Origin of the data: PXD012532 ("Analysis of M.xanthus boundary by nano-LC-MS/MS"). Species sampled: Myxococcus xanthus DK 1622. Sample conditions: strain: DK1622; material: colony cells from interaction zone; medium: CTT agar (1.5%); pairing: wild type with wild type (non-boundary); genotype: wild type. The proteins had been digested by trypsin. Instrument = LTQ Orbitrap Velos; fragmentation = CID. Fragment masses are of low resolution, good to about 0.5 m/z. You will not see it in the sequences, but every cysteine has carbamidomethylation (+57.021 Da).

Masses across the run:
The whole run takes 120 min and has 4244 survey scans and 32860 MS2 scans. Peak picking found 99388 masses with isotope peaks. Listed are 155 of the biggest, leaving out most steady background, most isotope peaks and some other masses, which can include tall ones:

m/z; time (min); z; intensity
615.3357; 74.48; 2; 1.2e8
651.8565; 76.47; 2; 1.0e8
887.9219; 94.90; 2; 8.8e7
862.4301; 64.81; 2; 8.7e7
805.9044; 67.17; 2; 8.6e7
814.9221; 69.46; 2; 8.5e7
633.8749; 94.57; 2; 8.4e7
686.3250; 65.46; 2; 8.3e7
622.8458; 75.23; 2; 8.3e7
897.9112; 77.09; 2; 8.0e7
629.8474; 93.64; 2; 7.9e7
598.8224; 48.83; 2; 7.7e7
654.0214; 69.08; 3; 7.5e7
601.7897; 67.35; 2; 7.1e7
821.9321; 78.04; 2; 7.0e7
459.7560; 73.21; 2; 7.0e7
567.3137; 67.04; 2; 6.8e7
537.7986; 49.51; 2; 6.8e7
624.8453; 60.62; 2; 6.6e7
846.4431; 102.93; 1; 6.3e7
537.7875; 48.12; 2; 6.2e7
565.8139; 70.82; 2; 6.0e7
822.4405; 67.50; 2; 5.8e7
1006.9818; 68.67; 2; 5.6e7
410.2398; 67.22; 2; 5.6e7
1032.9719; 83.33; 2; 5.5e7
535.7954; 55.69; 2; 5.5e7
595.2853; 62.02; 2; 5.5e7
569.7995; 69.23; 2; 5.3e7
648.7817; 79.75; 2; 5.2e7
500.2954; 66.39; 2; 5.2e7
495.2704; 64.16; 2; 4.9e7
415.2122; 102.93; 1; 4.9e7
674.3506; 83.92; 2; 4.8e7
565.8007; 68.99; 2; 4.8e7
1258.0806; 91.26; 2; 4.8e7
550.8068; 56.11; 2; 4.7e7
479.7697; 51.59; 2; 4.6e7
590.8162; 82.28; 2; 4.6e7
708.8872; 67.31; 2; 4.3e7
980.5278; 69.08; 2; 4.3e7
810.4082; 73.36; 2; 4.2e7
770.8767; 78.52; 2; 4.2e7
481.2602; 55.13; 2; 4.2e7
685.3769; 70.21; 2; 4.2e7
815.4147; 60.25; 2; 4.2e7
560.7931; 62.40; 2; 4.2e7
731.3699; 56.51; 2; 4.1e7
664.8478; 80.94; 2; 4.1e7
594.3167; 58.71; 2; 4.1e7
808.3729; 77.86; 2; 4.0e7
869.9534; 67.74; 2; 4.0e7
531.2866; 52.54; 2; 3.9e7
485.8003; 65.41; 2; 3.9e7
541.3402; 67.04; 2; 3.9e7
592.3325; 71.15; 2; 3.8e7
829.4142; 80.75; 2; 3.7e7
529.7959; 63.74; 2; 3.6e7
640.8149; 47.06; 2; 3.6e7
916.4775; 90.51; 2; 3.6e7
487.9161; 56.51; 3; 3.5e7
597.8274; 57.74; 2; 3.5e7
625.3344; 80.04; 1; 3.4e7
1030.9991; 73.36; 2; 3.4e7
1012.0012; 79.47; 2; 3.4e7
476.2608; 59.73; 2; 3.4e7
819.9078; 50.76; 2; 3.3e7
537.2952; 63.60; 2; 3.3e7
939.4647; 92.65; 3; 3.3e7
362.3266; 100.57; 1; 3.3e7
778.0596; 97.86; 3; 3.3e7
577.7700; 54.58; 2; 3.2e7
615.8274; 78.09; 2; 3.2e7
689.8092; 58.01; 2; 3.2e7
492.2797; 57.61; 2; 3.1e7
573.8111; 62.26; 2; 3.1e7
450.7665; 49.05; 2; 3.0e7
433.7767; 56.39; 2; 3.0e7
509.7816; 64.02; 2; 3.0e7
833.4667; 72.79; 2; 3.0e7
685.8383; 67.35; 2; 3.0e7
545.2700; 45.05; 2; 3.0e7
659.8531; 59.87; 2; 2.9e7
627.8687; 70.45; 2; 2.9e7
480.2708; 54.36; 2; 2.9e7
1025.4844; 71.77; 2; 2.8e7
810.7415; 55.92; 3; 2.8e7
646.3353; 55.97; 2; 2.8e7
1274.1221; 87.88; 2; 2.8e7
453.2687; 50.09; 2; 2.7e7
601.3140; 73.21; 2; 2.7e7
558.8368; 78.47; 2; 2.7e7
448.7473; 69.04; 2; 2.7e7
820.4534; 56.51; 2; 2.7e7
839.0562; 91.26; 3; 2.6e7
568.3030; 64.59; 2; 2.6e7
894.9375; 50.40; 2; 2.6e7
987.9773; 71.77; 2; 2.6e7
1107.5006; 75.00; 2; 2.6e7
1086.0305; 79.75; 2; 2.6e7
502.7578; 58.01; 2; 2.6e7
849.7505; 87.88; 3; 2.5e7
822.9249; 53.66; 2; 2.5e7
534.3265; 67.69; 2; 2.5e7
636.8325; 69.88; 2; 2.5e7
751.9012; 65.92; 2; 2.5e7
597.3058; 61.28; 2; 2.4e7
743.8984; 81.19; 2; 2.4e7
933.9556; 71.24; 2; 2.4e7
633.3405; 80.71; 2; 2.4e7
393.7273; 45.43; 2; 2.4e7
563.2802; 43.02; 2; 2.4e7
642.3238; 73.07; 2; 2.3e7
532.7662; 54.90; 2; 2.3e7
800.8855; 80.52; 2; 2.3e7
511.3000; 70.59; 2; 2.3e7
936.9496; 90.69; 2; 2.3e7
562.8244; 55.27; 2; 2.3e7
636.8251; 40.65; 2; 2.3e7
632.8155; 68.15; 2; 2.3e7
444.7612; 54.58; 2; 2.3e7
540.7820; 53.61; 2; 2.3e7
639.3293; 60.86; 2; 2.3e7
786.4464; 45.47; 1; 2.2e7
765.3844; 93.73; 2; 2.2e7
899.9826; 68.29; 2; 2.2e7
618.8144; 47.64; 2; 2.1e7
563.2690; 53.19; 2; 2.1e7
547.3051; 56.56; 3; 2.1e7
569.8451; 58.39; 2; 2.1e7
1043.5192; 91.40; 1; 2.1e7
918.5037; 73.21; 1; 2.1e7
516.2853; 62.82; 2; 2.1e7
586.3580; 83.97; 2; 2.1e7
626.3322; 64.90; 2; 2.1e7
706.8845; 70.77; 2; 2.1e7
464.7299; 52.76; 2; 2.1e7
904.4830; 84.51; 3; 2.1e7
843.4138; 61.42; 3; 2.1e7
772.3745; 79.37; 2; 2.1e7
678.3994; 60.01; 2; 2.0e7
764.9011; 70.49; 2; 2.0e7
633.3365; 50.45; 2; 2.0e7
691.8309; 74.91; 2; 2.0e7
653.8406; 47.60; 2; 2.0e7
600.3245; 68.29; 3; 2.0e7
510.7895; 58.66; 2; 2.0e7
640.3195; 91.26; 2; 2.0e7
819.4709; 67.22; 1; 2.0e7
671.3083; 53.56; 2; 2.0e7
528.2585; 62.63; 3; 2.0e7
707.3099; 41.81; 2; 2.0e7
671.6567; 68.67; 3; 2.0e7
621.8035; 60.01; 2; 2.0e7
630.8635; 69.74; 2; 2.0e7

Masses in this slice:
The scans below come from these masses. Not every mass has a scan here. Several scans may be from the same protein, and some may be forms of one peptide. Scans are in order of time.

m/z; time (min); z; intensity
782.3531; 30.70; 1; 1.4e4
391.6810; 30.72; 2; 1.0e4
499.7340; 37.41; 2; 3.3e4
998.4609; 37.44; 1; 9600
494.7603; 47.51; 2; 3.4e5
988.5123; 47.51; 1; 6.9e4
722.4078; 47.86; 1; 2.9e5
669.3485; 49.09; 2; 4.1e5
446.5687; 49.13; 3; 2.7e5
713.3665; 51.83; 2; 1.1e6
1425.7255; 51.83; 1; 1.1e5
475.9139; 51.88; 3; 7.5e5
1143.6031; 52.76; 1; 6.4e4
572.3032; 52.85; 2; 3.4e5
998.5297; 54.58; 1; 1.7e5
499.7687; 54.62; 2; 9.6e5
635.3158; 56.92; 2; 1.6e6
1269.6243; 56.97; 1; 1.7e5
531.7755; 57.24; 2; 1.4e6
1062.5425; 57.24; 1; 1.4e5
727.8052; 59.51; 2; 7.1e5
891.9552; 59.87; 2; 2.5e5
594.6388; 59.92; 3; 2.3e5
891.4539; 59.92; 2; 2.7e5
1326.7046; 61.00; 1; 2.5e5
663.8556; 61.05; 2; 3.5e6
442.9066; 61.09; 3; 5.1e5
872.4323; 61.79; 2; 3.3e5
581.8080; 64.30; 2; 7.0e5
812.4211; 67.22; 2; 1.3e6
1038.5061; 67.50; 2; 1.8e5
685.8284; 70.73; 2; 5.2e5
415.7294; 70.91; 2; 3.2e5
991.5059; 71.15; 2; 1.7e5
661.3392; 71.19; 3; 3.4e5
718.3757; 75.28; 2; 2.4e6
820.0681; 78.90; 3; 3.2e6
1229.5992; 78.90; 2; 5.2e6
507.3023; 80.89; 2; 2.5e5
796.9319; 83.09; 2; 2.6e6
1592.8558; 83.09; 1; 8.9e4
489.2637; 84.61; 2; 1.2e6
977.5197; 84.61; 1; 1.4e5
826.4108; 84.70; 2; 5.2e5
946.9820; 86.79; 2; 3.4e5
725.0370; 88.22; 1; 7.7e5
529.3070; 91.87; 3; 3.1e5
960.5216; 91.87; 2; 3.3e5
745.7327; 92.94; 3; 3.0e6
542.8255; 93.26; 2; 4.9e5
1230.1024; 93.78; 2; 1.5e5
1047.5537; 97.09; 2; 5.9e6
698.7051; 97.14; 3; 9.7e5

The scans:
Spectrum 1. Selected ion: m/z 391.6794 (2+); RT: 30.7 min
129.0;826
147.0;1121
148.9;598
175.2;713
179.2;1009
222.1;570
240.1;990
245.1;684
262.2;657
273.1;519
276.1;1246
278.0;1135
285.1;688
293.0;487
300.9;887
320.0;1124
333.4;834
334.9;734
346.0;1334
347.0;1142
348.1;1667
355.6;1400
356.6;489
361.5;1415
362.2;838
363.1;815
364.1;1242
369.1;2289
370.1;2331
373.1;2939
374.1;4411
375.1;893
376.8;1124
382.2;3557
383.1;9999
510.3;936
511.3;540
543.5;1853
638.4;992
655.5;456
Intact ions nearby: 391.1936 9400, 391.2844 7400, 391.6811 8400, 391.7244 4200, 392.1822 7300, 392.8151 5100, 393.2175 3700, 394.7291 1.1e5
Fragment assignments: y1 +K at 147.0 | y2 +M at 278.0 | y4 +TM at 510.3 | y5 +Q at 638.4 | y6^2+ +G at 348.1 | b3 +SGQ at 273.1 | b4 +T at 374.1 | y1-H2O at 129.0 | a3 at 245.1 | prec-H2O^2+ at 383.1 | b4 isotope at 375.1
Peptide call: SGQTMMK (99%)

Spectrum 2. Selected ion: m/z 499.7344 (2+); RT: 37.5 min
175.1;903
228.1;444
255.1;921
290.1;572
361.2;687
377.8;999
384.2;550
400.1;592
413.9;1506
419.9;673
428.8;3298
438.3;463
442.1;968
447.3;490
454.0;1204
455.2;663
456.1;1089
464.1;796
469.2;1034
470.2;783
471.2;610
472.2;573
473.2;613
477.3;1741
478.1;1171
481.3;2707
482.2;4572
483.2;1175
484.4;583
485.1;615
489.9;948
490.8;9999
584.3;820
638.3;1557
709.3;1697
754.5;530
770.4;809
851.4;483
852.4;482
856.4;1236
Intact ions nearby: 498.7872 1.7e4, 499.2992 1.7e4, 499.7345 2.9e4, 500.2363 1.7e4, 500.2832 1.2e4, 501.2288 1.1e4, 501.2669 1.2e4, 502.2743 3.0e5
Fragment assignments: y5 at 638.3 | y6 +A at 709.3 | y7 +F at 856.4 | y7^2+ at 428.8 | y8^2+ +A at 464.1 | b3 +AAF at 290.1 | b4 +A at 361.2 | prec-H2O^2+ at 490.8
Peptide call: AAFATCETK (99%)

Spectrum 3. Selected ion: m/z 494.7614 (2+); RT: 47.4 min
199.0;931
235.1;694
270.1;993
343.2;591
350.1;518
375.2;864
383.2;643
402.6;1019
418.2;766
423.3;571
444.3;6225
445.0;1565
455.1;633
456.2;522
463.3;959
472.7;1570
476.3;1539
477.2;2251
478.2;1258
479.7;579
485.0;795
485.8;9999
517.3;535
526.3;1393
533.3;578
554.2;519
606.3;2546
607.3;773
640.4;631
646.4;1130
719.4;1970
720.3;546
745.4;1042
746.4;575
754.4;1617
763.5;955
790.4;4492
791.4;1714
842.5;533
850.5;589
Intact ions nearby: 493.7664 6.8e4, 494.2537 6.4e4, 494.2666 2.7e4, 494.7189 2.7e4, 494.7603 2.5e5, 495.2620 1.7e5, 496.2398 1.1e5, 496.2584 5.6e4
Fragment assignments: y4 at 478.2 | y5 +Q at 606.3 | y6 +L at 719.4 | y7 +A at 790.4 | y8^2+ +P at 444.3 | b2 +TP at 199.0 | b3 +A at 270.1 | b4 +L at 383.2 | b6 +QE at 640.4 | b7-NH3 at 754.4 | prec-H2O^2+ at 485.8 | y5 isotope at 607.3 | y6 isotope at 720.3 | y7 isotope at 791.4
Peptide call: TPALQEMAK (99%)

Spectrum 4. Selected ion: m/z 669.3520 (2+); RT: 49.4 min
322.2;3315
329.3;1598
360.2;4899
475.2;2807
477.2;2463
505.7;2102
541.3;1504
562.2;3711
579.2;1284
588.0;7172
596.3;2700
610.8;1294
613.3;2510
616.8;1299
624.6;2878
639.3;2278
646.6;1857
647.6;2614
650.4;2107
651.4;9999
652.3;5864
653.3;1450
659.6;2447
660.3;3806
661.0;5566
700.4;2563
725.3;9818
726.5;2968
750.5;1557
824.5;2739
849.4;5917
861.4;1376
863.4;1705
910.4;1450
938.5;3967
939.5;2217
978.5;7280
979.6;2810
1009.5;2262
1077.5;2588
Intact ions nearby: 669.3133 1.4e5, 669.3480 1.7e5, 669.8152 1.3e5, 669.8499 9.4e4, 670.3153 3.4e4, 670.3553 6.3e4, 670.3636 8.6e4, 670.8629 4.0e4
Fragment assignments: y3 +QGR at 360.2 | y4 +D at 475.2 | y6 +HL at 725.3 | y7 +V at 824.5 | y8 +N at 938.5 | y9 +A at 1009.5 | y10^2+ +L at 562.2 | b3 +TNL at 329.3 | b6 +ANV at 613.3 | b8 +HL at 863.4 | b9 +D at 978.5 | b6-NH3 at 596.3 | prec-H2O^2+ at 660.3 | y6 isotope at 726.5 | y8 isotope at 939.5 | b9 isotope at 979.6
Peptide call: TNLANVHLDQGR (99%)

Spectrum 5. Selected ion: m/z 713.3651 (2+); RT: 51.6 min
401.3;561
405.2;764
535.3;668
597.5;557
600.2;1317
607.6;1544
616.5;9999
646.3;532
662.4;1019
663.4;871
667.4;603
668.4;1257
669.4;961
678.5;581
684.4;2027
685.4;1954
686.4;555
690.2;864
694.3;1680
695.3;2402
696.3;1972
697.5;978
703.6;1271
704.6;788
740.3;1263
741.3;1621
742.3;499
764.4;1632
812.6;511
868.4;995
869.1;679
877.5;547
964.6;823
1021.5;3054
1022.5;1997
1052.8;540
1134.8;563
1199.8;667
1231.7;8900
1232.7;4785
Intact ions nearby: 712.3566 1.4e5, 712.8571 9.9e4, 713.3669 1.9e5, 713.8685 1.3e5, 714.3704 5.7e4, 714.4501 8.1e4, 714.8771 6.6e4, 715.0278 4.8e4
Fragment assignments: y5 at 535.3 | y6 +Q at 663.4 | y7 +T at 764.4 | y8 +L at 877.5 | y9 +S at 964.6 | y10 +G at 1021.5 | y12 +PI at 1231.7 | y12^2+ at 616.5 | b4 at 405.2 | b7 +GSL at 662.4 | b10 +TQM at 1022.5 | y6-NH3 at 646.3 | y12-H2O^2+ at 607.6 | y12 isotope at 1232.7
Peptide call: GHPIGSLTQMGTAR (99%)

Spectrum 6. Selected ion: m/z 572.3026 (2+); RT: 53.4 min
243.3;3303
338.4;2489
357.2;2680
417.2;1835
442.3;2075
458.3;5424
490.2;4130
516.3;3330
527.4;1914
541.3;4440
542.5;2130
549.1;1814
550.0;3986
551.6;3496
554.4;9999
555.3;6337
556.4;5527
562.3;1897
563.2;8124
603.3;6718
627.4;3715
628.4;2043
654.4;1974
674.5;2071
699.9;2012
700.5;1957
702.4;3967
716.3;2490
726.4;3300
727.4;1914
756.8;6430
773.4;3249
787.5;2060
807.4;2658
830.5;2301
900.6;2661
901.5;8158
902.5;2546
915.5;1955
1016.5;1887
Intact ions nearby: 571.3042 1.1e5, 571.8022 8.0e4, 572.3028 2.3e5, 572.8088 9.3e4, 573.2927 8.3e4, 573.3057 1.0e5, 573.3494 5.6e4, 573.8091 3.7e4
Fragment assignments: y4 at 490.2 | y5 +L at 603.3 | y6 +V at 702.4 | y7 +Q at 830.5 | y8 +A at 901.5 | b2 +LE at 243.3 | b4 +AQ at 442.3 | b5 +V at 541.3 | b6 +L at 654.4 | prec-H2O^2+ at 563.2 | b5 isotope at 542.5 | y8 isotope at 902.5
Peptide call: LEAQVLEADR (99%)

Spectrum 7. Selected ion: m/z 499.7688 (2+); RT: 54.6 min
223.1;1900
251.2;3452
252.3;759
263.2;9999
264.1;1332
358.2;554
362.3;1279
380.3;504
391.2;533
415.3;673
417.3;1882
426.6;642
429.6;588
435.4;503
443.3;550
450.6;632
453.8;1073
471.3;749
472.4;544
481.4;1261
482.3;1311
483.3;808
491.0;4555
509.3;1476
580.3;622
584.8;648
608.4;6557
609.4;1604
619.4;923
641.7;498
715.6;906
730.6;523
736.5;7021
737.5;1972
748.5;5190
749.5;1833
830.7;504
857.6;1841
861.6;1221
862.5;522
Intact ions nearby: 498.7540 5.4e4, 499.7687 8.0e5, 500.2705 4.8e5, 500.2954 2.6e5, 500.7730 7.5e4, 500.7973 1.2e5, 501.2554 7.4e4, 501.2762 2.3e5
Fragment assignments: y2 +PF at 263.2 | y3 +K at 391.2 | y5 +EV at 619.4 | y6 +E at 748.5 | y7 +L at 861.6 | b2 +HL at 251.2 | b3 +E at 380.3 | b4 +E at 509.3 | b5 +V at 608.4 | b6 +K at 736.5 | b7^2+ +P at 417.3 | y6-H2O at 730.6 | b3-H2O at 362.3 | a2 at 223.1 | a5 at 580.3 | prec-H2O^2+ at 491.0 | b5 isotope at 609.4 | b6 isotope at 737.5 | y6 isotope at 749.5 | y7 isotope at 862.5
Peptide call: HLEEVKPF (99%)

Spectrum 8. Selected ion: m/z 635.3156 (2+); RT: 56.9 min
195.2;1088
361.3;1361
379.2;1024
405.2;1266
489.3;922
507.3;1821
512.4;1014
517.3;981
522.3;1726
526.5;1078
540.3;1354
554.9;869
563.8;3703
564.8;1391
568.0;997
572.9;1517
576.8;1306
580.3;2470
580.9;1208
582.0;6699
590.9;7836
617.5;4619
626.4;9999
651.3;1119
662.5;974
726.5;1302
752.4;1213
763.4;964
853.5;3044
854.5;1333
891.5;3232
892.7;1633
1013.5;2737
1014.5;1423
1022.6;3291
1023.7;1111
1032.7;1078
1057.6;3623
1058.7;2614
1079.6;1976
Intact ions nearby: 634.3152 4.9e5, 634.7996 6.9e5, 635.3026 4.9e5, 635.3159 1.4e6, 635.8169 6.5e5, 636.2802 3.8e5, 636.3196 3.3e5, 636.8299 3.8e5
Relative to scan 5, this peptide measures about 156.10 Da lighter. The peaks in common include scan 5's b4, b7 and b10. Shifted by that mass: that scan's y5 to 379.2 (y4 here), y6 to 507.3 (y5 here).
Fragment assignments: y4 at 379.2 | y5 +Q at 507.3 | b2 +GH at 195.2 | b4 +PI at 405.2 | b7 +GSL at 662.5 | b8 +T at 763.4 | b9 +Q at 891.5 | b10 +M at 1022.6 | b11 +G at 1079.6 | b11^2+ at 540.3 | b12^2+ +T at 590.9 | y5-H2O at 489.3 | prec-H2O^2+ at 626.4 | b10 isotope at 1023.7
Peptide call: GHPIGSLTQMGTA (99%)

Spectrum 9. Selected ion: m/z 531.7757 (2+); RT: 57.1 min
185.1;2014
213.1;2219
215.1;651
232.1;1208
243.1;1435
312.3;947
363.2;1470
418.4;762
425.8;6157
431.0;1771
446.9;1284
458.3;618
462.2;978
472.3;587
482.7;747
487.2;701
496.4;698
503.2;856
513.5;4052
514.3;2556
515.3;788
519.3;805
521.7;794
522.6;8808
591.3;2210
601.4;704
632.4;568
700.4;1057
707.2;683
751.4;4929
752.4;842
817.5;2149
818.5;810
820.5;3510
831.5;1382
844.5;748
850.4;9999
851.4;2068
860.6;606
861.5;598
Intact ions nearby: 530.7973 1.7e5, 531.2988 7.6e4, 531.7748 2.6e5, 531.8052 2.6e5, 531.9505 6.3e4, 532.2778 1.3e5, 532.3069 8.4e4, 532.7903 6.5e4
Fragment assignments: y2 +GR at 232.1 | y3 +M at 363.2 | y4 +V at 462.2 | y5 +E at 591.3 | y6 +C at 751.4 | y7 +V at 850.4 | y7^2+ at 425.8 | b2 +VI at 213.1 | b3 +V at 312.3 | b4 +C at 472.3 | b5 +E at 601.4 | b6 +V at 700.4 | b7 +M at 831.5 | y2-NH3 at 215.1 | a2 at 185.1 | prec-H2O^2+ at 522.6 | y6 isotope at 752.4 | y7 isotope at 851.4
Peptide call: VIVCEVMGR (99%)

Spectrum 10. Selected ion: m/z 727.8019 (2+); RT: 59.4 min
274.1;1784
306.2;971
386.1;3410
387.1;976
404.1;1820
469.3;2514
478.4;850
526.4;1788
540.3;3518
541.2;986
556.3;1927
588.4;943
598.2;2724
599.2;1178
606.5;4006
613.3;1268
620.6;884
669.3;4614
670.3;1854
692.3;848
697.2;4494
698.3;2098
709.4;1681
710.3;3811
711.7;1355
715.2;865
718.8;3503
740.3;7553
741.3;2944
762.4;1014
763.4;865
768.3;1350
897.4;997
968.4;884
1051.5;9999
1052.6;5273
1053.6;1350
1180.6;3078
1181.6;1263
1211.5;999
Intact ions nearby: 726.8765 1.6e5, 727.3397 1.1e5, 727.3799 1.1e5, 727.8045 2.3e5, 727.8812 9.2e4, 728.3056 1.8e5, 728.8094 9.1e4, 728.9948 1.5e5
Fragment assignments: y2 +MR at 306.2 | y3 +Y at 469.3 | y4 +A at 540.3 | y5 +E at 669.3 | y6 +A at 740.3 | y9 +PDV at 1051.5 | y9^2+ at 526.4 | y10 +C at 1211.5 | y10^2+ at 606.5 | b3 +ENC at 404.1 | b6 +PDV at 715.2 | b3-H2O at 386.1 | b5-H2O at 598.2 | b6-H2O at 697.2 | b7-H2O at 768.3 | b8-H2O at 897.4 | b9-H2O at 968.4 | prec-H2O^2+ at 718.8 | y4 isotope at 541.2 | y5 isotope at 670.3 | y6 isotope at 741.3 | y9 isotope at 1052.6
Peptide call: ENCPDVAEAYMR (99%)

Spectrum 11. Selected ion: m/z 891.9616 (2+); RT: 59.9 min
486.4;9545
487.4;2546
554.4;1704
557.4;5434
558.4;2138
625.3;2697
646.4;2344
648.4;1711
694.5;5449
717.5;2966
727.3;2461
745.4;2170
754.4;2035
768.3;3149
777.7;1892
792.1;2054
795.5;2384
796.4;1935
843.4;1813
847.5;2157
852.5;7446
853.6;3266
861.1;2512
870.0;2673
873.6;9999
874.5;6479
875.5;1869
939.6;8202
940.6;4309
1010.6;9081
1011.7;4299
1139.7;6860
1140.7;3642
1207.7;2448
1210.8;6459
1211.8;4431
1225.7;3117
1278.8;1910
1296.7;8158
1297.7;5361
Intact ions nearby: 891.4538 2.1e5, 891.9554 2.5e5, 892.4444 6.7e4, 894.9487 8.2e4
Fragment assignments: y4 at 486.4 | y5 +A at 557.4 | y6 +H at 694.5 | y7 +T at 795.5 | y8 +G at 852.5 | y9 +S at 939.6 | y10 +A at 1010.6 | y11 +E at 1139.7 | y12 +A at 1210.8 | y14^2+ +EL at 727.3 | b8 at 843.4 | b12 at 1225.7 | b13 +A at 1296.7 | b5-H2O at 554.4 | b6-H2O at 625.3 | b7-H2O at 754.4 | b13-H2O at 1278.8 | y4 isotope at 487.4 | y5 isotope at 558.4 | y8 isotope at 853.6 | y9 isotope at 940.6 | y10 isotope at 1011.7 | y11 isotope at 1140.7 | y12 isotope at 1211.8 | b13 isotope at 1297.7
Peptide call: TVEELAEASGTHAPTLR via the M+1 peak (99%)

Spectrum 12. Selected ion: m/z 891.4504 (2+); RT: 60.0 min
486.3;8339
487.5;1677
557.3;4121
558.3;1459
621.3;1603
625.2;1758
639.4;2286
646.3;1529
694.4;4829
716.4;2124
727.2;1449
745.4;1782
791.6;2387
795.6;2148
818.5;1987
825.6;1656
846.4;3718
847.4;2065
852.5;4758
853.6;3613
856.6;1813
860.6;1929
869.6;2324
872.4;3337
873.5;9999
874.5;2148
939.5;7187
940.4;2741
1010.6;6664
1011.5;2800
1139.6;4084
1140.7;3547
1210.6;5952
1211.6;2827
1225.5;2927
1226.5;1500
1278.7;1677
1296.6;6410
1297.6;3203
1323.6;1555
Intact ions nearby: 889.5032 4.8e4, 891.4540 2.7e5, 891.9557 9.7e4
Fragment assignments: y4 at 486.3 | y5 +A at 557.3 | y6 +H at 694.4 | y7 +T at 795.6 | y8 +G at 852.5 | y9 +S at 939.5 | y10 +A at 1010.6 | y11 +E at 1139.6 | y12 +A at 1210.6 | y13 +L at 1323.6 | y14^2+ +E at 727.2 | y15^2+ +E at 791.6 | b12 at 1225.5 | b13 +A at 1296.6 | b6-H2O at 625.2 | y5 isotope at 558.3 | y9 isotope at 940.4 | y10 isotope at 1011.5 | y11 isotope at 1140.7 | y12 isotope at 1211.6 | b12 isotope at 1226.5 | b13 isotope at 1297.6
Peptide call: TVEELAEASGTHAPTLR (99%)

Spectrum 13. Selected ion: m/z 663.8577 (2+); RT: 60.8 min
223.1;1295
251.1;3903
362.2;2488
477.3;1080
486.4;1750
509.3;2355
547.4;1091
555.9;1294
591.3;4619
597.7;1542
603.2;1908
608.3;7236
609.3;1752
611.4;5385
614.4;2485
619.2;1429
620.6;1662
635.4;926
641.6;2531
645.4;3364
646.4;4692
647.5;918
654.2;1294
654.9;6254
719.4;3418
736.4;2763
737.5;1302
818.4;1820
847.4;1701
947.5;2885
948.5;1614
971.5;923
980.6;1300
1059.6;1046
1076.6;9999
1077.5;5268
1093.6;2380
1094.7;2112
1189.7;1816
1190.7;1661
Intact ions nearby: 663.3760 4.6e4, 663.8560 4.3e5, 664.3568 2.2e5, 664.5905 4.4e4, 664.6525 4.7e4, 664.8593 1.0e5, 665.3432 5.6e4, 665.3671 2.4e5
Relative to scan 7, this peptide measures about 328.18 Da heavier. The peaks in common include that scan's b2, b4, b5 and b6. Shifted by that mass: that scan's y2 to 591.3 (y5 here), y3 to 719.4 (y6 here), y5 to 947.5 (y8 here), y6 to 1076.6 (y9 here), y7 to 1189.7 (y10 here).
Fragment assignments: y5 at 591.3 | y6 +K at 719.4 | y7 +V at 818.4 | y8 +E at 947.5 | y9 +E at 1076.6 | y10 +L at 1189.7 | b2 +HL at 251.1 | b4 +EE at 509.3 | b5 +V at 608.3 | b6 +K at 736.4 | b8 +PF at 980.6 | b9 +L at 1093.6 | b9^2+ at 547.4 | b10^2+ +Q at 611.4 | y4-NH3 at 477.3 | y9-NH3 at 1059.6 | b3-H2O at 362.2 | a2 at 223.1 | prec-H2O^2+ at 654.9 | b5 isotope at 609.3 | b6 isotope at 737.5 | y8 isotope at 948.5 | y9 isotope at 1077.5 | y10 isotope at 1190.7
Peptide call: HLEEVKPFLQS (99%)

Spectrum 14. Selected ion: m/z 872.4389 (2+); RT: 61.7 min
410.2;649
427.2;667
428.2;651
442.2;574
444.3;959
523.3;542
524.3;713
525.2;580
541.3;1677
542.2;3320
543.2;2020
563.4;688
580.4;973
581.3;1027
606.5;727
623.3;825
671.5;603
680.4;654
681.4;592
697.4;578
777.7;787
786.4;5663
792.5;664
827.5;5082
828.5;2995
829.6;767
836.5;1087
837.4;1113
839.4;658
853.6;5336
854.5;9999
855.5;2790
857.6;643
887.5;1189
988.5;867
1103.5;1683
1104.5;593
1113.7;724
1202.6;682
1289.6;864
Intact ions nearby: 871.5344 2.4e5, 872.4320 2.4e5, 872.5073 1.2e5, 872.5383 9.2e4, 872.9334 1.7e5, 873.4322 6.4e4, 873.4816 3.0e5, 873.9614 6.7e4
Fragment assignments: y5 at 606.5 | y8 +PAL at 887.5 | y8^2+ at 444.3 | y9 +T at 988.5 | y10 +D at 1103.5 | y11 +V at 1202.6 | y12 +S at 1289.6 | y15^2+ +PNA at 786.4 | b6 at 542.2 | b6-H2O at 524.3 | b7-H2O at 623.3 | b9-H2O at 839.4 | a5 at 427.2 | y10 isotope at 1104.5
Peptide call: ATPNASVDTPALQEMAK (99%)

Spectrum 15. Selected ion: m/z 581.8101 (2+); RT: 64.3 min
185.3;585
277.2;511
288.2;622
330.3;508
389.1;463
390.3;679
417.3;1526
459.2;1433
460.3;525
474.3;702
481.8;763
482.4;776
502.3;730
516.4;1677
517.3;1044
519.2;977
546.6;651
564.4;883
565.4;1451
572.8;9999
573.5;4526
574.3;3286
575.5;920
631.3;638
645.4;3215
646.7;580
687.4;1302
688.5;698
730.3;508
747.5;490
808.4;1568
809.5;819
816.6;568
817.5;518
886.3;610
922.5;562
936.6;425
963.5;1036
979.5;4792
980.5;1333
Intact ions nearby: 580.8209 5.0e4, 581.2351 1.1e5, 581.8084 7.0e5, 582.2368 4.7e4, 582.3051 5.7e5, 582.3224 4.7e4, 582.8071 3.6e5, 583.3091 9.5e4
Fragment assignments: y3 +EIK at 389.1 | y5 +GQ at 574.3 | y6 +L at 687.4 | y7 +E at 816.6 | y8 +F at 963.5 | y8^2+ at 482.4 | b3-NH3 at 330.3 | b4-NH3 at 459.2 | b8-NH3 at 886.3 | prec-H2O^2+ at 572.8 | b4-NH3 isotope at 460.3 | y5 isotope at 575.5 | y6 isotope at 688.5
Peptide call: QAFELGQEIK (95%)

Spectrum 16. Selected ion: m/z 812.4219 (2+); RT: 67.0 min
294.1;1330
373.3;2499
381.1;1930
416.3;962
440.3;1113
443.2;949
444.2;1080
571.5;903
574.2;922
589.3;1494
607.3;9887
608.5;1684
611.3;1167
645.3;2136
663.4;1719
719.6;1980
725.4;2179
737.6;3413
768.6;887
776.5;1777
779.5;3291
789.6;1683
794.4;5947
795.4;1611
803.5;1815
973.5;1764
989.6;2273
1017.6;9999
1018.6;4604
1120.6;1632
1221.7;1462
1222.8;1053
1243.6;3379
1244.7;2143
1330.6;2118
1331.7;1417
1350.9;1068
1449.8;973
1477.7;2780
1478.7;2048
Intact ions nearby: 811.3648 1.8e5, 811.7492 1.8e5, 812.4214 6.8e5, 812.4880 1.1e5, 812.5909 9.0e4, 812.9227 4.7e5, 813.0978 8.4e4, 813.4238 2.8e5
Fragment assignments: y2 +FK at 294.1 | y3 +S at 381.1 | y5 +PE at 607.3 | y8 +RPL at 973.5 | y9 +F at 1120.6 | y10 +T at 1221.7 | y10^2+ at 611.3 | y11 +E at 1350.9 | y12 +V at 1449.8 | y12^2+ at 725.4 | b9 at 1017.6 | b11 +PE at 1243.6 | b12 +S at 1330.6 | b13 +F at 1477.7 | y5-H2O at 589.3 | prec-H2O^2+ at 803.5 | y5 isotope at 608.5 | b9 isotope at 1018.6 | y10 isotope at 1222.8 | b11 isotope at 1244.7 | b12 isotope at 1331.7 | b13 isotope at 1478.7
Peptide call: SSVETFRPLPESFK (99%)

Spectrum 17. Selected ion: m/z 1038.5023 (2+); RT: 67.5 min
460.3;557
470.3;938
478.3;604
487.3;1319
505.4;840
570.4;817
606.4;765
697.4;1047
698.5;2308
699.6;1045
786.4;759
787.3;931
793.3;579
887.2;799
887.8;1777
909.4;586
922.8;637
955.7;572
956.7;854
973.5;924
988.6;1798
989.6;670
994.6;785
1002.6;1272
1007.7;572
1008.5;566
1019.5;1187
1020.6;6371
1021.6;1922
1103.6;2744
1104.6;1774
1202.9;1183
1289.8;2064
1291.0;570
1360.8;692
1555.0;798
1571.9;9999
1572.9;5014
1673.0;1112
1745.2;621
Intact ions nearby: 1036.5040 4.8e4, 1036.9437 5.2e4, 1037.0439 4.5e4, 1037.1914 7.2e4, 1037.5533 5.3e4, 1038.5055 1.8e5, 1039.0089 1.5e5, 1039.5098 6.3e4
Compared with scan 14, the neutral mass is about 332.13 Da heavier. Recurring here: that scan's y5, y8, y9, y10, y11, y12 and y15^2+.
Fragment assignments: y4 at 478.3 | y5 +Q at 606.4 | y8 +PAL at 887.8 | y9 +T at 988.6 | y10 +D at 1103.6 | y11 +V at 1202.9 | y12 +S at 1289.8 | y13 +A at 1360.8 | y15 +PN at 1571.9 | y15^2+ at 786.4 | y16 +T at 1673.0 | b5 at 505.4 | b8 +PNA at 787.3 | b10 +SV at 973.5 | y4-H2O at 460.3 | y15-NH3 at 1555.0 | b5-H2O at 487.3 | b7-H2O at 698.5 | b10-H2O at 955.7 | y9 isotope at 989.6 | y10 isotope at 1104.6 | y12 isotope at 1291.0 | y15 isotope at 1572.9
Peptide call: FANATPNASVDTPALQEMAK (99%)

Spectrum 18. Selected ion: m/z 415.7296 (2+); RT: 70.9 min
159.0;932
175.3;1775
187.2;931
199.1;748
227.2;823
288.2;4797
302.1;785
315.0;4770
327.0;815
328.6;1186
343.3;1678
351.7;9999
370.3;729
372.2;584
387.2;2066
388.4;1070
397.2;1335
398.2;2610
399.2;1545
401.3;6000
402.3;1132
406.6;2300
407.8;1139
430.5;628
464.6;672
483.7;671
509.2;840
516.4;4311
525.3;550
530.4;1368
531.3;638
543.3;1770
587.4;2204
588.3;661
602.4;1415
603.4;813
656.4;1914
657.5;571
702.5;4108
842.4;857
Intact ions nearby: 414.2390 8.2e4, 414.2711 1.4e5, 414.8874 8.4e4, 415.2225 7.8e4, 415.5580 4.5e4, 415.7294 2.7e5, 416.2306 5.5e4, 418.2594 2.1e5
Fragment assignments: y1 +R at 175.3 | y2 +I at 288.2 | y3 +I at 401.3 | y4 +D at 516.4 | y5 +W at 702.5 | y5^2+ at 351.7 | y6^2+ +A at 387.2 | b3 +GAW at 315.0 | b5 +DI at 543.3 | b6 +I at 656.4 | b5-H2O at 525.3 | prec-H2O^2+ at 406.6 | W immonium at 159.0 | y3 isotope at 402.3 | b6 isotope at 657.5
Peptide call: GAWDIIR (99%)

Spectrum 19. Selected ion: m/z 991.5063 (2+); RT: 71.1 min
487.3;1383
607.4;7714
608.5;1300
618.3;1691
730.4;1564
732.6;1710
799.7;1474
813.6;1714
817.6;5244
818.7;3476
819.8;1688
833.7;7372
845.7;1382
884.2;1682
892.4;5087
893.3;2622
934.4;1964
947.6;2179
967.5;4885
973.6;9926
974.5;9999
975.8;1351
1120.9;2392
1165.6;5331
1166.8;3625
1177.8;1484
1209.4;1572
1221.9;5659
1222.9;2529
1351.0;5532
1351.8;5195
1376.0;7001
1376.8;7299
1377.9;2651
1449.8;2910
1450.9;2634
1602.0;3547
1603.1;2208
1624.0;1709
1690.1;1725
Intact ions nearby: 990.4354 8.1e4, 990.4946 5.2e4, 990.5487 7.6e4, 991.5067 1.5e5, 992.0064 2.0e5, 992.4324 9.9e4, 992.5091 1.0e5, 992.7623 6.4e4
Relative to scan 16, the neutral mass is about 358.17 Da heavier. Shared peaks include scan 16's y5, y8, y9, y10, y11 and y12. Shifted by that mass: that scan's b9 to 1376.0 (b12 here), b11 to 1602.0 (b14 here).
Fragment assignments: y5 at 607.4 | y7 +PL at 817.6 | y8 +R at 973.6 | y8^2+ at 487.3 | y9 +F at 1120.9 | y10 +T at 1221.9 | y11 +E at 1351.0 | y12 +V at 1449.8 | y14 +SS at 1624.0 | y15^2+ +C at 892.4 | b10 at 1165.6 | b12 +PL at 1376.0 | b14 +PE at 1602.0 | y7-H2O at 799.7 | y5 isotope at 608.5 | y7 isotope at 818.7 | b10 isotope at 1166.8 | y10 isotope at 1222.9 | y11 isotope at 1351.8 | y12 isotope at 1450.9 | b14 isotope at 1603.1
Peptide call: VVCSSVETFRPLPESFK (99%)

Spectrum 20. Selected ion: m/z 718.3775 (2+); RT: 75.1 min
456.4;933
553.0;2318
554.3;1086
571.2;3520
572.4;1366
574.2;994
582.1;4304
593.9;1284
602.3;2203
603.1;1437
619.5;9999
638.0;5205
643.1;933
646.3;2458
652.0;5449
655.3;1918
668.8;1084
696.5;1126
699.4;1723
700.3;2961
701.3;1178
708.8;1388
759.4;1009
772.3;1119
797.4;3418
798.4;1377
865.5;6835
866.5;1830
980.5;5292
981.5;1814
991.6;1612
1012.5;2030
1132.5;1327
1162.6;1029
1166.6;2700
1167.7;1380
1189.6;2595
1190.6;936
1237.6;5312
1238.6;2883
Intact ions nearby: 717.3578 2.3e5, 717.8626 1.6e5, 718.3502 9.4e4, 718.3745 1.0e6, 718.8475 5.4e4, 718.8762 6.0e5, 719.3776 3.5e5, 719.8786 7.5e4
Fragment assignments: y5 at 554.3 | y6 +T at 655.3 | y8 +PI at 865.5 | y9 +D at 980.5 | y11 +GE at 1166.6 | y12 +A at 1237.6 | y12^2+ at 619.5 | y13^2+ +V at 668.8 | b6 at 571.2 | b11 at 1132.5 | b12 +G at 1189.6 | b13^2+ +L at 652.0 | a10 at 991.6 | b6 isotope at 572.4 | y8 isotope at 866.5 | y9 isotope at 981.5 | y11 isotope at 1167.7 | b12 isotope at 1190.6 | y12 isotope at 1238.6
Peptide call: VVAGEDPITHLGLD (99%)

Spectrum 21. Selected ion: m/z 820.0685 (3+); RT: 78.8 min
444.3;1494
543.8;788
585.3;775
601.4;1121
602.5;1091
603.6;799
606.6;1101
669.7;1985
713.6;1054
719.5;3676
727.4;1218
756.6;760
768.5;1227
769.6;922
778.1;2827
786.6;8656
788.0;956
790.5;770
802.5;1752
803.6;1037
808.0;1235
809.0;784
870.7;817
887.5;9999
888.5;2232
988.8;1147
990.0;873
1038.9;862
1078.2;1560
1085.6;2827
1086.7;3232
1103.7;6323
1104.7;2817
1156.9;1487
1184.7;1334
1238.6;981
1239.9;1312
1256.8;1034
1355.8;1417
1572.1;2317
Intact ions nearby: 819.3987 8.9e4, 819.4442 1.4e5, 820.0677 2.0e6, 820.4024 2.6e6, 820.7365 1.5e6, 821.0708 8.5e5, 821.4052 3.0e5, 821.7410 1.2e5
Relative to scan 17, this peptide measures about 382.19 Da heavier. Recurring here: scan 17's y5, y9 and y10. Moved by the same mass: that scan's b10 to 1355.8 (b14 here).
Fragment assignments: y5 at 606.6 | y6 +L at 719.5 | y7 +A at 790.5 | y9 +TP at 988.8 | y10 +D at 1103.7 | y20^2+ at 1038.9 | b6 at 601.4 | b12^2+ at 585.3 | b13 +S at 1256.8 | b14 +V at 1355.8 | b23^2+ at 1156.9 | y10-H2O at 1085.6 | y11-H2O at 1184.7 | y21-H2O^2+ at 1078.2 | b8-H2O at 768.5 | b14-H2O^2+ at 669.7 | y8^2+ or b9^2+ at 444.3 | y8 or b9 at 887.5 | y10-NH3 or y21^2+ at 1086.7 | y15 or b16 at 1572.1 | y9 isotope at 990.0 | y10 isotope at 1104.7
Peptide call: EGVPFANATPNASVDTPALQEMAK (99%)

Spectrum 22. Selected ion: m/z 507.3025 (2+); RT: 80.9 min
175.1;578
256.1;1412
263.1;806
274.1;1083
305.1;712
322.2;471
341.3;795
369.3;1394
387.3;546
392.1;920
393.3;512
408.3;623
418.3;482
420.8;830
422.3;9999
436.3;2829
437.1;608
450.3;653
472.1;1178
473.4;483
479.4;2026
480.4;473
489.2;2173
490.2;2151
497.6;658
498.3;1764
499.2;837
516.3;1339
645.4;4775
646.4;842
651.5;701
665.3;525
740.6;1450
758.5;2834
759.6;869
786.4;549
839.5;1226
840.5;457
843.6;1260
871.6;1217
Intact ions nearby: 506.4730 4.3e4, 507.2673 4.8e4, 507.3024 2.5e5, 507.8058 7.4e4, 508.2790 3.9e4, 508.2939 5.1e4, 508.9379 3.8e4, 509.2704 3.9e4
Fragment assignments: y1 +R at 175.1 | y2 +V at 274.1 | y3 +L at 387.3 | y4 +E at 516.3 | y5 +E at 645.4 | y6 +L at 758.5 | y7 +L at 871.6 | y7^2+ at 436.3 | y8^2+ +A at 472.1 | b3 +AAL at 256.1 | b4 +L at 369.3 | b8 at 839.5 | a4 at 341.3 | y5 isotope at 646.4 | y6 isotope at 759.6 | b8 isotope at 840.5
Peptide call: AALLEELVR (99%)

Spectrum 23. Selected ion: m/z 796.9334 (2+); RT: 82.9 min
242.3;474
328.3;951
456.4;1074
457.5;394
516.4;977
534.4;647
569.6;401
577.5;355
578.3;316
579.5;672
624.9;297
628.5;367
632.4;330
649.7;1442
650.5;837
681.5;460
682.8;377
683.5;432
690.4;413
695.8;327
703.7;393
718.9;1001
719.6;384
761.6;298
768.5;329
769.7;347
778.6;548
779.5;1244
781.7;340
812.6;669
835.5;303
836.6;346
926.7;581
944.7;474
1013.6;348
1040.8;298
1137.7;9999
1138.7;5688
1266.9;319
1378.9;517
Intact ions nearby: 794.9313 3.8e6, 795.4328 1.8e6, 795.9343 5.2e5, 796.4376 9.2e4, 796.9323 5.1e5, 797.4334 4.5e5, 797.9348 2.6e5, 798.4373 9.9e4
Fragment assignments: y5 at 649.7 | y6 +Y at 812.6 | y8 +DL at 1040.8 | y9 +P at 1137.7 | y9^2+ at 569.6 | y11 +LQ at 1378.9 | b3 +TIL at 328.3 | b4 +Q at 456.4 | b7 +PDL at 781.7 | b8 +Y at 944.7 | y4-H2O at 534.4 | y5-NH3 at 632.4 | b8-H2O at 926.7 | b11-NH3 at 1266.9 | a9 at 1013.6 | b4 isotope at 457.5 | y9 isotope at 1138.7
Peptide call: TILQPDLYPELYK (99%)

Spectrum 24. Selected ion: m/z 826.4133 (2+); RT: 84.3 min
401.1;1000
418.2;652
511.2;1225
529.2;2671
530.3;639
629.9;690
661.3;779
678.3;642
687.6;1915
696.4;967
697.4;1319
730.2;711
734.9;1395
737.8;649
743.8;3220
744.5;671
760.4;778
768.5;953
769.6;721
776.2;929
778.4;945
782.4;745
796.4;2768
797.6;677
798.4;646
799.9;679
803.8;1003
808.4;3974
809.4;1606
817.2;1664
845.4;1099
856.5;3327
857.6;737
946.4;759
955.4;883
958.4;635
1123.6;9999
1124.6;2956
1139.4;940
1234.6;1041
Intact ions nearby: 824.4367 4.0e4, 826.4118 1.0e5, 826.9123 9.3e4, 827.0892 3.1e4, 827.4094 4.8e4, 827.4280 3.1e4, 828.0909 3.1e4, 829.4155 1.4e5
Fragment assignments: y7 at 856.5 | y10 +PGL at 1123.6 | y14^2+ at 776.2 | b4 at 401.1 | b5 +Q at 529.2 | b8 +PGL at 796.4 | b12^2+ at 629.9 | b13^2+ +D at 687.6 | b14^2+ +L at 743.8 | y11-NH3 at 1234.6 | b5-H2O at 511.2 | b8-H2O at 778.4 | prec-H2O^2+ at 817.2 | b5 isotope at 530.3 | y7 isotope at 857.6 | y10 isotope at 1124.6
Peptide call: TPMAQPGLPVEHDLF (99%)

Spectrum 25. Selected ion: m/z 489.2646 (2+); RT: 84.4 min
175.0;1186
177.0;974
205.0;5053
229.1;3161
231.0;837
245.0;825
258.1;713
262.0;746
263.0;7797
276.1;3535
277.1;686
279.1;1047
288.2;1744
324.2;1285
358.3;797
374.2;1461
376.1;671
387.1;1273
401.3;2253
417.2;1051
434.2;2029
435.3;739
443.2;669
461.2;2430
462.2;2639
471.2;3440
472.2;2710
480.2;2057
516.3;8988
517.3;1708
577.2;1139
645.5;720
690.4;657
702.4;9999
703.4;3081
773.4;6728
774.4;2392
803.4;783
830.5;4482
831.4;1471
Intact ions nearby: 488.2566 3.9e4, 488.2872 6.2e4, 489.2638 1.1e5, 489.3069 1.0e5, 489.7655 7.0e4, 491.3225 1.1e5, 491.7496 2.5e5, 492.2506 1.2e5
Compared with scan 18, this peptide measures about 147.07 Da heavier. Shared peaks include scan 18's y1, y2, y3, y4 and y5. Moved by the same mass: scan 18's b3 to 462.2 (b4 here), b5 to 690.4 (b6 here), b6 to 803.4 (b7 here).
Fragment assignments: y1 +R at 175.0 | y2 +I at 288.2 | y3 +I at 401.3 | y4 +D at 516.3 | y5 +W at 702.4 | y6 +A at 773.4 | y7 +G at 830.5 | b2 +FG at 205.0 | b3 +A at 276.1 | b4 +W at 462.2 | b5 +D at 577.2 | b6 +I at 690.4 | b7 +I at 803.4 | b3-H2O at 258.1 | a2 at 177.0 | a4 at 434.2 | prec-H2O^2+ at 480.2 | y4 isotope at 517.3 | y5 isotope at 703.4 | y6 isotope at 774.4 | y7 isotope at 831.4
Peptide call: FGAWDIIR (99%)

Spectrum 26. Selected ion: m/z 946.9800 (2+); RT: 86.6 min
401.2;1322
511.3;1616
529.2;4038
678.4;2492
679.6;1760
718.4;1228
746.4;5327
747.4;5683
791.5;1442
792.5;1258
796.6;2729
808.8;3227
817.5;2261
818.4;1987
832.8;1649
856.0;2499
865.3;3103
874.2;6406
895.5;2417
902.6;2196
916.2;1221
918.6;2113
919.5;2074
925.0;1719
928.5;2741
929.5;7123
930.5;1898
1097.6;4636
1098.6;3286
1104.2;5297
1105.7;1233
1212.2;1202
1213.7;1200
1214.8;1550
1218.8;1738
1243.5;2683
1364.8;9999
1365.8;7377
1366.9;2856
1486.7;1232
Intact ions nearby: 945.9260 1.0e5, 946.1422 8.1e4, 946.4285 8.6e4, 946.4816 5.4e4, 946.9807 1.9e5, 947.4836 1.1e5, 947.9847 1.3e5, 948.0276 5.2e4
Against scan 24, this peptide measures about 241.13 Da heavier. Recurring here: scan 24's b4, b5 and b8. Shifted by that mass: that scan's y7 to 1097.6 (y9 here), y10 to 1364.8 (y12 here).
Fragment assignments: y9 at 1097.6 | y12 +PGL at 1364.8 | b4 at 401.2 | b5 +Q at 529.2 | b8 +PGL at 796.6 | b14 at 1486.7 | b15^2+ +F at 817.5 | b16^2+ +I at 874.2 | b5-H2O at 511.3 | y9 isotope at 1098.6 | y12 isotope at 1365.8
Peptide call: TPMAQPGLPVEHDLFIQ (80%); something else (20%)

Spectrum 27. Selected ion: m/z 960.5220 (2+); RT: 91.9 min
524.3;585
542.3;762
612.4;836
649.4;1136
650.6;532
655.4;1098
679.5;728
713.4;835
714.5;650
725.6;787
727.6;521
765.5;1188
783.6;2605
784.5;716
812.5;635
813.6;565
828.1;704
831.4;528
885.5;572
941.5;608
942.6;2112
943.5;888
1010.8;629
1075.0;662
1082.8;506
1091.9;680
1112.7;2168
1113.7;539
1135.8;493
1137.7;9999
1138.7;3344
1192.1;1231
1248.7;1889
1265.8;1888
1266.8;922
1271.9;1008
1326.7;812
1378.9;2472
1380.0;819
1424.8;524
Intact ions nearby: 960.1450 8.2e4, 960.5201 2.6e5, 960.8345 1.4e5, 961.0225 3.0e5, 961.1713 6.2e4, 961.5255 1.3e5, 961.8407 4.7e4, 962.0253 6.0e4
Against scan 23, the neutral mass is about 327.18 Da heavier. Shared peaks include that scan's y5, y6, y9 and y11. Moved by the same mass: scan 23's b3 to 655.4 (b6 here), b4 to 783.6 (b7 here), b8 to 1271.9 (b11 here).
Fragment assignments: y5 at 649.4 | y6 +Y at 812.5 | y9 +PDL at 1137.7 | y10 +Q at 1265.8 | y11 +L at 1378.9 | b5 at 542.3 | b6 +L at 655.4 | b7 +Q at 783.6 | b11 at 1271.9 | y10-NH3 at 1248.7 | b5-H2O at 524.3 | b7-H2O at 765.5 | b7 isotope at 784.5 | y9 isotope at 1138.7 | y10 isotope at 1266.8 | y11 isotope at 1380.0
Peptide call: VLDTILQPDLYPELYK (90%)

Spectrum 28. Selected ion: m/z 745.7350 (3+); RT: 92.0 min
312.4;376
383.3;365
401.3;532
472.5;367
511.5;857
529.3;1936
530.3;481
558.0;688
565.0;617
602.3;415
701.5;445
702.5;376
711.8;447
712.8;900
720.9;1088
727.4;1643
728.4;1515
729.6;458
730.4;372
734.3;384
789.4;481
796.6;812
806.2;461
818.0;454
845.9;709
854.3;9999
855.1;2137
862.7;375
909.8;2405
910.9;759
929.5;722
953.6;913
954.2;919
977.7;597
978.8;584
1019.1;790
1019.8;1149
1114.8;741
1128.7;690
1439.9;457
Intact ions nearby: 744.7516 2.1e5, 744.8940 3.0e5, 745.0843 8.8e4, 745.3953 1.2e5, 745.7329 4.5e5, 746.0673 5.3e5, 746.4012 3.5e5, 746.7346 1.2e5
Compared with scan 24, the neutral mass is about 583.37 Da heavier. Recurring here: scan 24's b4, b5 and b8. Moved by the same mass: that scan's y7 to 1439.9 (y12 here).
Fragment assignments: y5 at 602.3 | y7 +LF at 862.7 | y8 +D at 977.7 | y9 +H at 1114.8 | y9^2+ at 558.0 | y12 +PVE at 1439.9 | y12^2+ at 720.9 | y15^2+ +PGL at 854.3 | y17^2+ +AQ at 953.6 | y18^2+ +M at 1019.1 | b4 at 401.3 | b5 +Q at 529.3 | b8 +PGL at 796.6 | y4-NH3 at 472.5 | b3-H2O at 312.4 | b4-H2O at 383.3 | b5-H2O at 511.5 | b5 isotope at 530.3
Peptide call: TPMAQPGLPVEHDLFIQLTK (90%)

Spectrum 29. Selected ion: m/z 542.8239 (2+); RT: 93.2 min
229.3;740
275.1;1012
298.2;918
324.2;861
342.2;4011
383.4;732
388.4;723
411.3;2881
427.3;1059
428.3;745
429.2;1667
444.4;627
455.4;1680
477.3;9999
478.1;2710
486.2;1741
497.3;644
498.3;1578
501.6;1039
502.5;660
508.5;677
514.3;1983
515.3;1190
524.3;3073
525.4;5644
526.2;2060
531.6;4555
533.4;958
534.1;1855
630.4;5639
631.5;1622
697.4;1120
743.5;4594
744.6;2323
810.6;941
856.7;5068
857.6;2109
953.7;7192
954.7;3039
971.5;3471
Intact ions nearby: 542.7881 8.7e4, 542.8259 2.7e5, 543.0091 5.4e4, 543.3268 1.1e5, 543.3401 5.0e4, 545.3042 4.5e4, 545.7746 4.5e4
Fragment assignments: y3 +AGK at 275.1 | y4 +I at 388.4 | y6 +EL at 630.4 | y7 +L at 743.5 | y8 +L at 856.7 | y9 +P at 953.7 | y9^2+ at 477.3 | b2 +MP at 229.3 | b3 +L at 342.2 | b4 +L at 455.4 | b6 +EL at 697.4 | b7 +I at 810.6 | b3-H2O at 324.2 | a4 at 427.3 | prec-H2O^2+ at 534.1 | y6 isotope at 631.5 | y7 isotope at 744.6 | y8 isotope at 857.6 | y9 isotope at 954.7
Peptide call: MPLLELIAGK (99%)

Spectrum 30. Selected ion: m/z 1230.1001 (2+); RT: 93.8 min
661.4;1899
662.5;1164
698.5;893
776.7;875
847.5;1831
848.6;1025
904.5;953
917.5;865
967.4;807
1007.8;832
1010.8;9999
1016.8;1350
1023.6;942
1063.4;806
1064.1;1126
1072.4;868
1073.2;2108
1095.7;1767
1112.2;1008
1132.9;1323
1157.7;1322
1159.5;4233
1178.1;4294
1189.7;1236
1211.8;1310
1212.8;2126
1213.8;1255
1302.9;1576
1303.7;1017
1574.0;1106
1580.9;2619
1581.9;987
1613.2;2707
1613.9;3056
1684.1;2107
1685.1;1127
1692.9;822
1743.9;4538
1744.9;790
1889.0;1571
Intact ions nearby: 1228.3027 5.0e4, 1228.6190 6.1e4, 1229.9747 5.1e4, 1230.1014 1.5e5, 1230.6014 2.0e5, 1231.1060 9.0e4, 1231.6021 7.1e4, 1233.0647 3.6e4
Fragment assignments: y10 at 1157.7 | y17 at 1889.0 | y20^2+ +GED at 1095.7 | b12 at 1189.7 | b13 +L at 1302.9 | b15 +DY at 1580.9 | b16 +Y at 1743.9 | b22^2+ at 1178.1 | y7-H2O at 698.5 | b13 isotope at 1303.7 | b15 isotope at 1581.9 | b16 isotope at 1744.9
Peptide call: VVAGEDPITHLGLDYYGDDLPLS (90%)

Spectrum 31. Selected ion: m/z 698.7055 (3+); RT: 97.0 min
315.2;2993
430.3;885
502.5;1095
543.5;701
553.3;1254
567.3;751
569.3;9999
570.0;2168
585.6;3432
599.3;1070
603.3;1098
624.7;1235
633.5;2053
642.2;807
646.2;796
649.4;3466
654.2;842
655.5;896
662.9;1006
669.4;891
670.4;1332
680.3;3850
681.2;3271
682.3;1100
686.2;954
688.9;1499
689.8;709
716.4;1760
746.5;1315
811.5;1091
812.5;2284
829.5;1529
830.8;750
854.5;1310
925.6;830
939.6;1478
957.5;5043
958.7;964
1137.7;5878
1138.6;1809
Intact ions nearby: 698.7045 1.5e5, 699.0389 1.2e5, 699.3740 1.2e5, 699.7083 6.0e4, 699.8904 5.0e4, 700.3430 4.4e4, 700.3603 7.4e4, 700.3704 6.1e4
Against scan 27, the neutral mass is about 174.07 Da heavier. Recurring here: scan 27's y5, y6 and y9. Moved by the same mass: that scan's b5 to 716.4 (b7 here), b6 to 829.5 (b8 here), b7 to 957.5 (b9 here).
Fragment assignments: y5 at 649.4 | y6 +Y at 812.5 | y7 +L at 925.6 | y9 +PD at 1137.7 | y9^2+ at 569.3 | y10^2+ +Q at 633.5 | y12^2+ +IL at 746.5 | y14^2+ +DT at 854.5 | b6 at 603.3 | b7 +I at 716.4 | b8 +L at 829.5 | b9 +Q at 957.5 | b11^2+ +PD at 585.6 | b12^2+ +L at 642.2 | b8-H2O at 811.5 | b9 isotope at 958.7 | y9 isotope at 1138.6
Peptide call: SSVLDTILQPDLYPELYK (99%)

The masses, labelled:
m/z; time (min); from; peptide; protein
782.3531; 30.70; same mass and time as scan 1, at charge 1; SGQTMMK; Myo-inositol-1-phosphate synthase (Q1DF51)
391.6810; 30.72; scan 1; SGQTMMK; Myo-inositol-1-phosphate synthase (Q1DF51)
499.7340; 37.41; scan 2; AAFATCETK; tgl
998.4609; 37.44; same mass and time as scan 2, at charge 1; AAFATCETK; tgl
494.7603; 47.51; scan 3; TPALQEMAK; Myo-inositol-1-phosphate synthase (Q1DF51)
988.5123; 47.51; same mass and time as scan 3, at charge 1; TPALQEMAK; Myo-inositol-1-phosphate synthase (Q1DF51)
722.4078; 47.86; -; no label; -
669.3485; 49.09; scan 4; TNLANVHLDQGR; tgl
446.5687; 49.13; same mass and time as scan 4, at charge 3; TNLANVHLDQGR; tgl
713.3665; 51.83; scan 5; GHPIGSLTQMGTAR; Myo-inositol-1-phosphate synthase (Q1DF51)
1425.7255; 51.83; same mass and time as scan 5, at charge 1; GHPIGSLTQMGTAR; Myo-inositol-1-phosphate synthase (Q1DF51)
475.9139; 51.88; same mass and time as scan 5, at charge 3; GHPIGSLTQMGTAR; Myo-inositol-1-phosphate synthase (Q1DF51)
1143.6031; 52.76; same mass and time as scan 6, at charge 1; LEAQVLEADR; Uncharacterized protein (Q1DD48)
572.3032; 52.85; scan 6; LEAQVLEADR; Uncharacterized protein (Q1DD48)
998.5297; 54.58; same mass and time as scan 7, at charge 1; HLEEVKPF; Myo-inositol-1-phosphate synthase (Q1DF51)
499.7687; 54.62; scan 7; HLEEVKPF; Myo-inositol-1-phosphate synthase (Q1DF51)
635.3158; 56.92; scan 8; GHPIGSLTQMGTA; Myo-inositol-1-phosphate synthase (Q1DF51)
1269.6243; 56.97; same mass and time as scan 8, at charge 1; GHPIGSLTQMGTA; Myo-inositol-1-phosphate synthase (Q1DF51)
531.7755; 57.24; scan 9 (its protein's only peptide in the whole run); VIVCEVMGR; pfkA (rests on one peptide)
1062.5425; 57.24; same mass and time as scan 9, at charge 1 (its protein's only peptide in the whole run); VIVCEVMGR; pfkA (rests on one peptide)
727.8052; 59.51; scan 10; ENCPDVAEAYMR; tgl
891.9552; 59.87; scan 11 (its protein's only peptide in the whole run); TVEELAEASGTHAPTLR via the M+1 peak; O-methyltransferase (Q1D6G4) (rests on one peptide)
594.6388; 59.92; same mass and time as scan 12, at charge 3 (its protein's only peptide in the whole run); TVEELAEASGTHAPTLR; O-methyltransferase (Q1D6G4) (rests on one peptide)
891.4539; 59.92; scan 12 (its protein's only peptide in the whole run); TVEELAEASGTHAPTLR; O-methyltransferase (Q1D6G4) (rests on one peptide)
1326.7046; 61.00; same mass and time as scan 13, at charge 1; HLEEVKPFLQS; Myo-inositol-1-phosphate synthase (Q1DF51)
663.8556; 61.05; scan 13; HLEEVKPFLQS; Myo-inositol-1-phosphate synthase (Q1DF51)
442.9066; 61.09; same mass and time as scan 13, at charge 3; HLEEVKPFLQS; Myo-inositol-1-phosphate synthase (Q1DF51)
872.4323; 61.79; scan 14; ATPNASVDTPALQEMAK; Myo-inositol-1-phosphate synthase (Q1DF51)
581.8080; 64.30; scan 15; QAFELGQEIK; 3-hydroxyacyl-CoA dehydrogenase (A0A7Y4MT02)
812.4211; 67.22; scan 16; SSVETFRPLPESFK; Myo-inositol-1-phosphate synthase (Q1DF51)
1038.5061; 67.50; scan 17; FANATPNASVDTPALQEMAK; Myo-inositol-1-phosphate synthase (Q1DF51)
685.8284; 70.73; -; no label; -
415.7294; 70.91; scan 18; GAWDIIR; Myo-inositol-1-phosphate synthase (Q1DF51)
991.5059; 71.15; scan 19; VVCSSVETFRPLPESFK; Myo-inositol-1-phosphate synthase (Q1DF51)
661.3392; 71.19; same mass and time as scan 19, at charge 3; VVCSSVETFRPLPESFK; Myo-inositol-1-phosphate synthase (Q1DF51)
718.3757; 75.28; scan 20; VVAGEDPITHLGLD; Myo-inositol-1-phosphate synthase (Q1DF51)
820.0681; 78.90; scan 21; EGVPFANATPNASVDTPALQEMAK; Myo-inositol-1-phosphate synthase (Q1DF51)
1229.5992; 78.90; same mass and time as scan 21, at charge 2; EGVPFANATPNASVDTPALQEMAK; Myo-inositol-1-phosphate synthase (Q1DF51)
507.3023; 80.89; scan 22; AALLEELVR; Uncharacterized protein (Q1DD48)
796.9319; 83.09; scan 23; TILQPDLYPELYK; Myo-inositol-1-phosphate synthase (Q1DF51)
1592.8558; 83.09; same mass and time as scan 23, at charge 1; TILQPDLYPELYK; Myo-inositol-1-phosphate synthase (Q1DF51)
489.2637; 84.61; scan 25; FGAWDIIR; Myo-inositol-1-phosphate synthase (Q1DF51)
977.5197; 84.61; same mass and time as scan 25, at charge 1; FGAWDIIR; Myo-inositol-1-phosphate synthase (Q1DF51)
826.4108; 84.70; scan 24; TPMAQPGLPVEHDLF; Myo-inositol-1-phosphate synthase (Q1DF51)
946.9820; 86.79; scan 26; TPMAQPGLPVEHDLFIQ (uncertain); Myo-inositol-1-phosphate synthase (Q1DF51), if the peptide is right
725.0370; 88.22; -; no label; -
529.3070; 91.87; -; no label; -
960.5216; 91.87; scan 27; VLDTILQPDLYPELYK; Myo-inositol-1-phosphate synthase (Q1DF51)
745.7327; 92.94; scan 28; TPMAQPGLPVEHDLFIQLTK; Myo-inositol-1-phosphate synthase (Q1DF51)
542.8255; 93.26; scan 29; MPLLELIAGK; 3-hydroxyacyl-CoA dehydrogenase (A0A7Y4MT02)
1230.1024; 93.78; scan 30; VVAGEDPITHLGLDYYGDDLPLS; Myo-inositol-1-phosphate synthase (Q1DF51)
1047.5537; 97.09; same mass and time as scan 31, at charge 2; SSVLDTILQPDLYPELYK; Myo-inositol-1-phosphate synthase (Q1DF51)
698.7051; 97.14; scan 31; SSVLDTILQPDLYPELYK; Myo-inositol-1-phosphate synthase (Q1DF51)

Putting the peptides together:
- Scans 1, 3, 5, 7, 8, 13, 14, 16, 17, 18, 19, 20, 21, 23, 24, 25, 27, 28, 30 and 31: 20 peptides of Myo-inositol-1-phosphate synthase (MXAN_0452, Q1DF51). These scans cover residues 40-53, 79-86, 103-113, 166-182, 211-234, 247-253, 298-315, 395-414 and 421-443 of its 444 residues. Scan 26 may belong here too.
- Scans 2, 4 and 10: 3 peptides of Social gliding motility protein Tgl (tgl, Q1D7T6). These scans cover residues 105-116, 199-210 and 226-234 of its 253 residues.
- Scans 6 and 22: 2 peptides of Uncharacterized protein (MXAN_1165, Q1DD48). These scans cover residues 102-111 and 152-160 of its 231 residues.
- Scans 15 and 29: 2 peptides of 3-hydroxyacyl-CoA dehydrogenase (HNV28_22315, A0A7Y4MT02). These scans cover residues 84-93 and 465-474 of its 725 residues.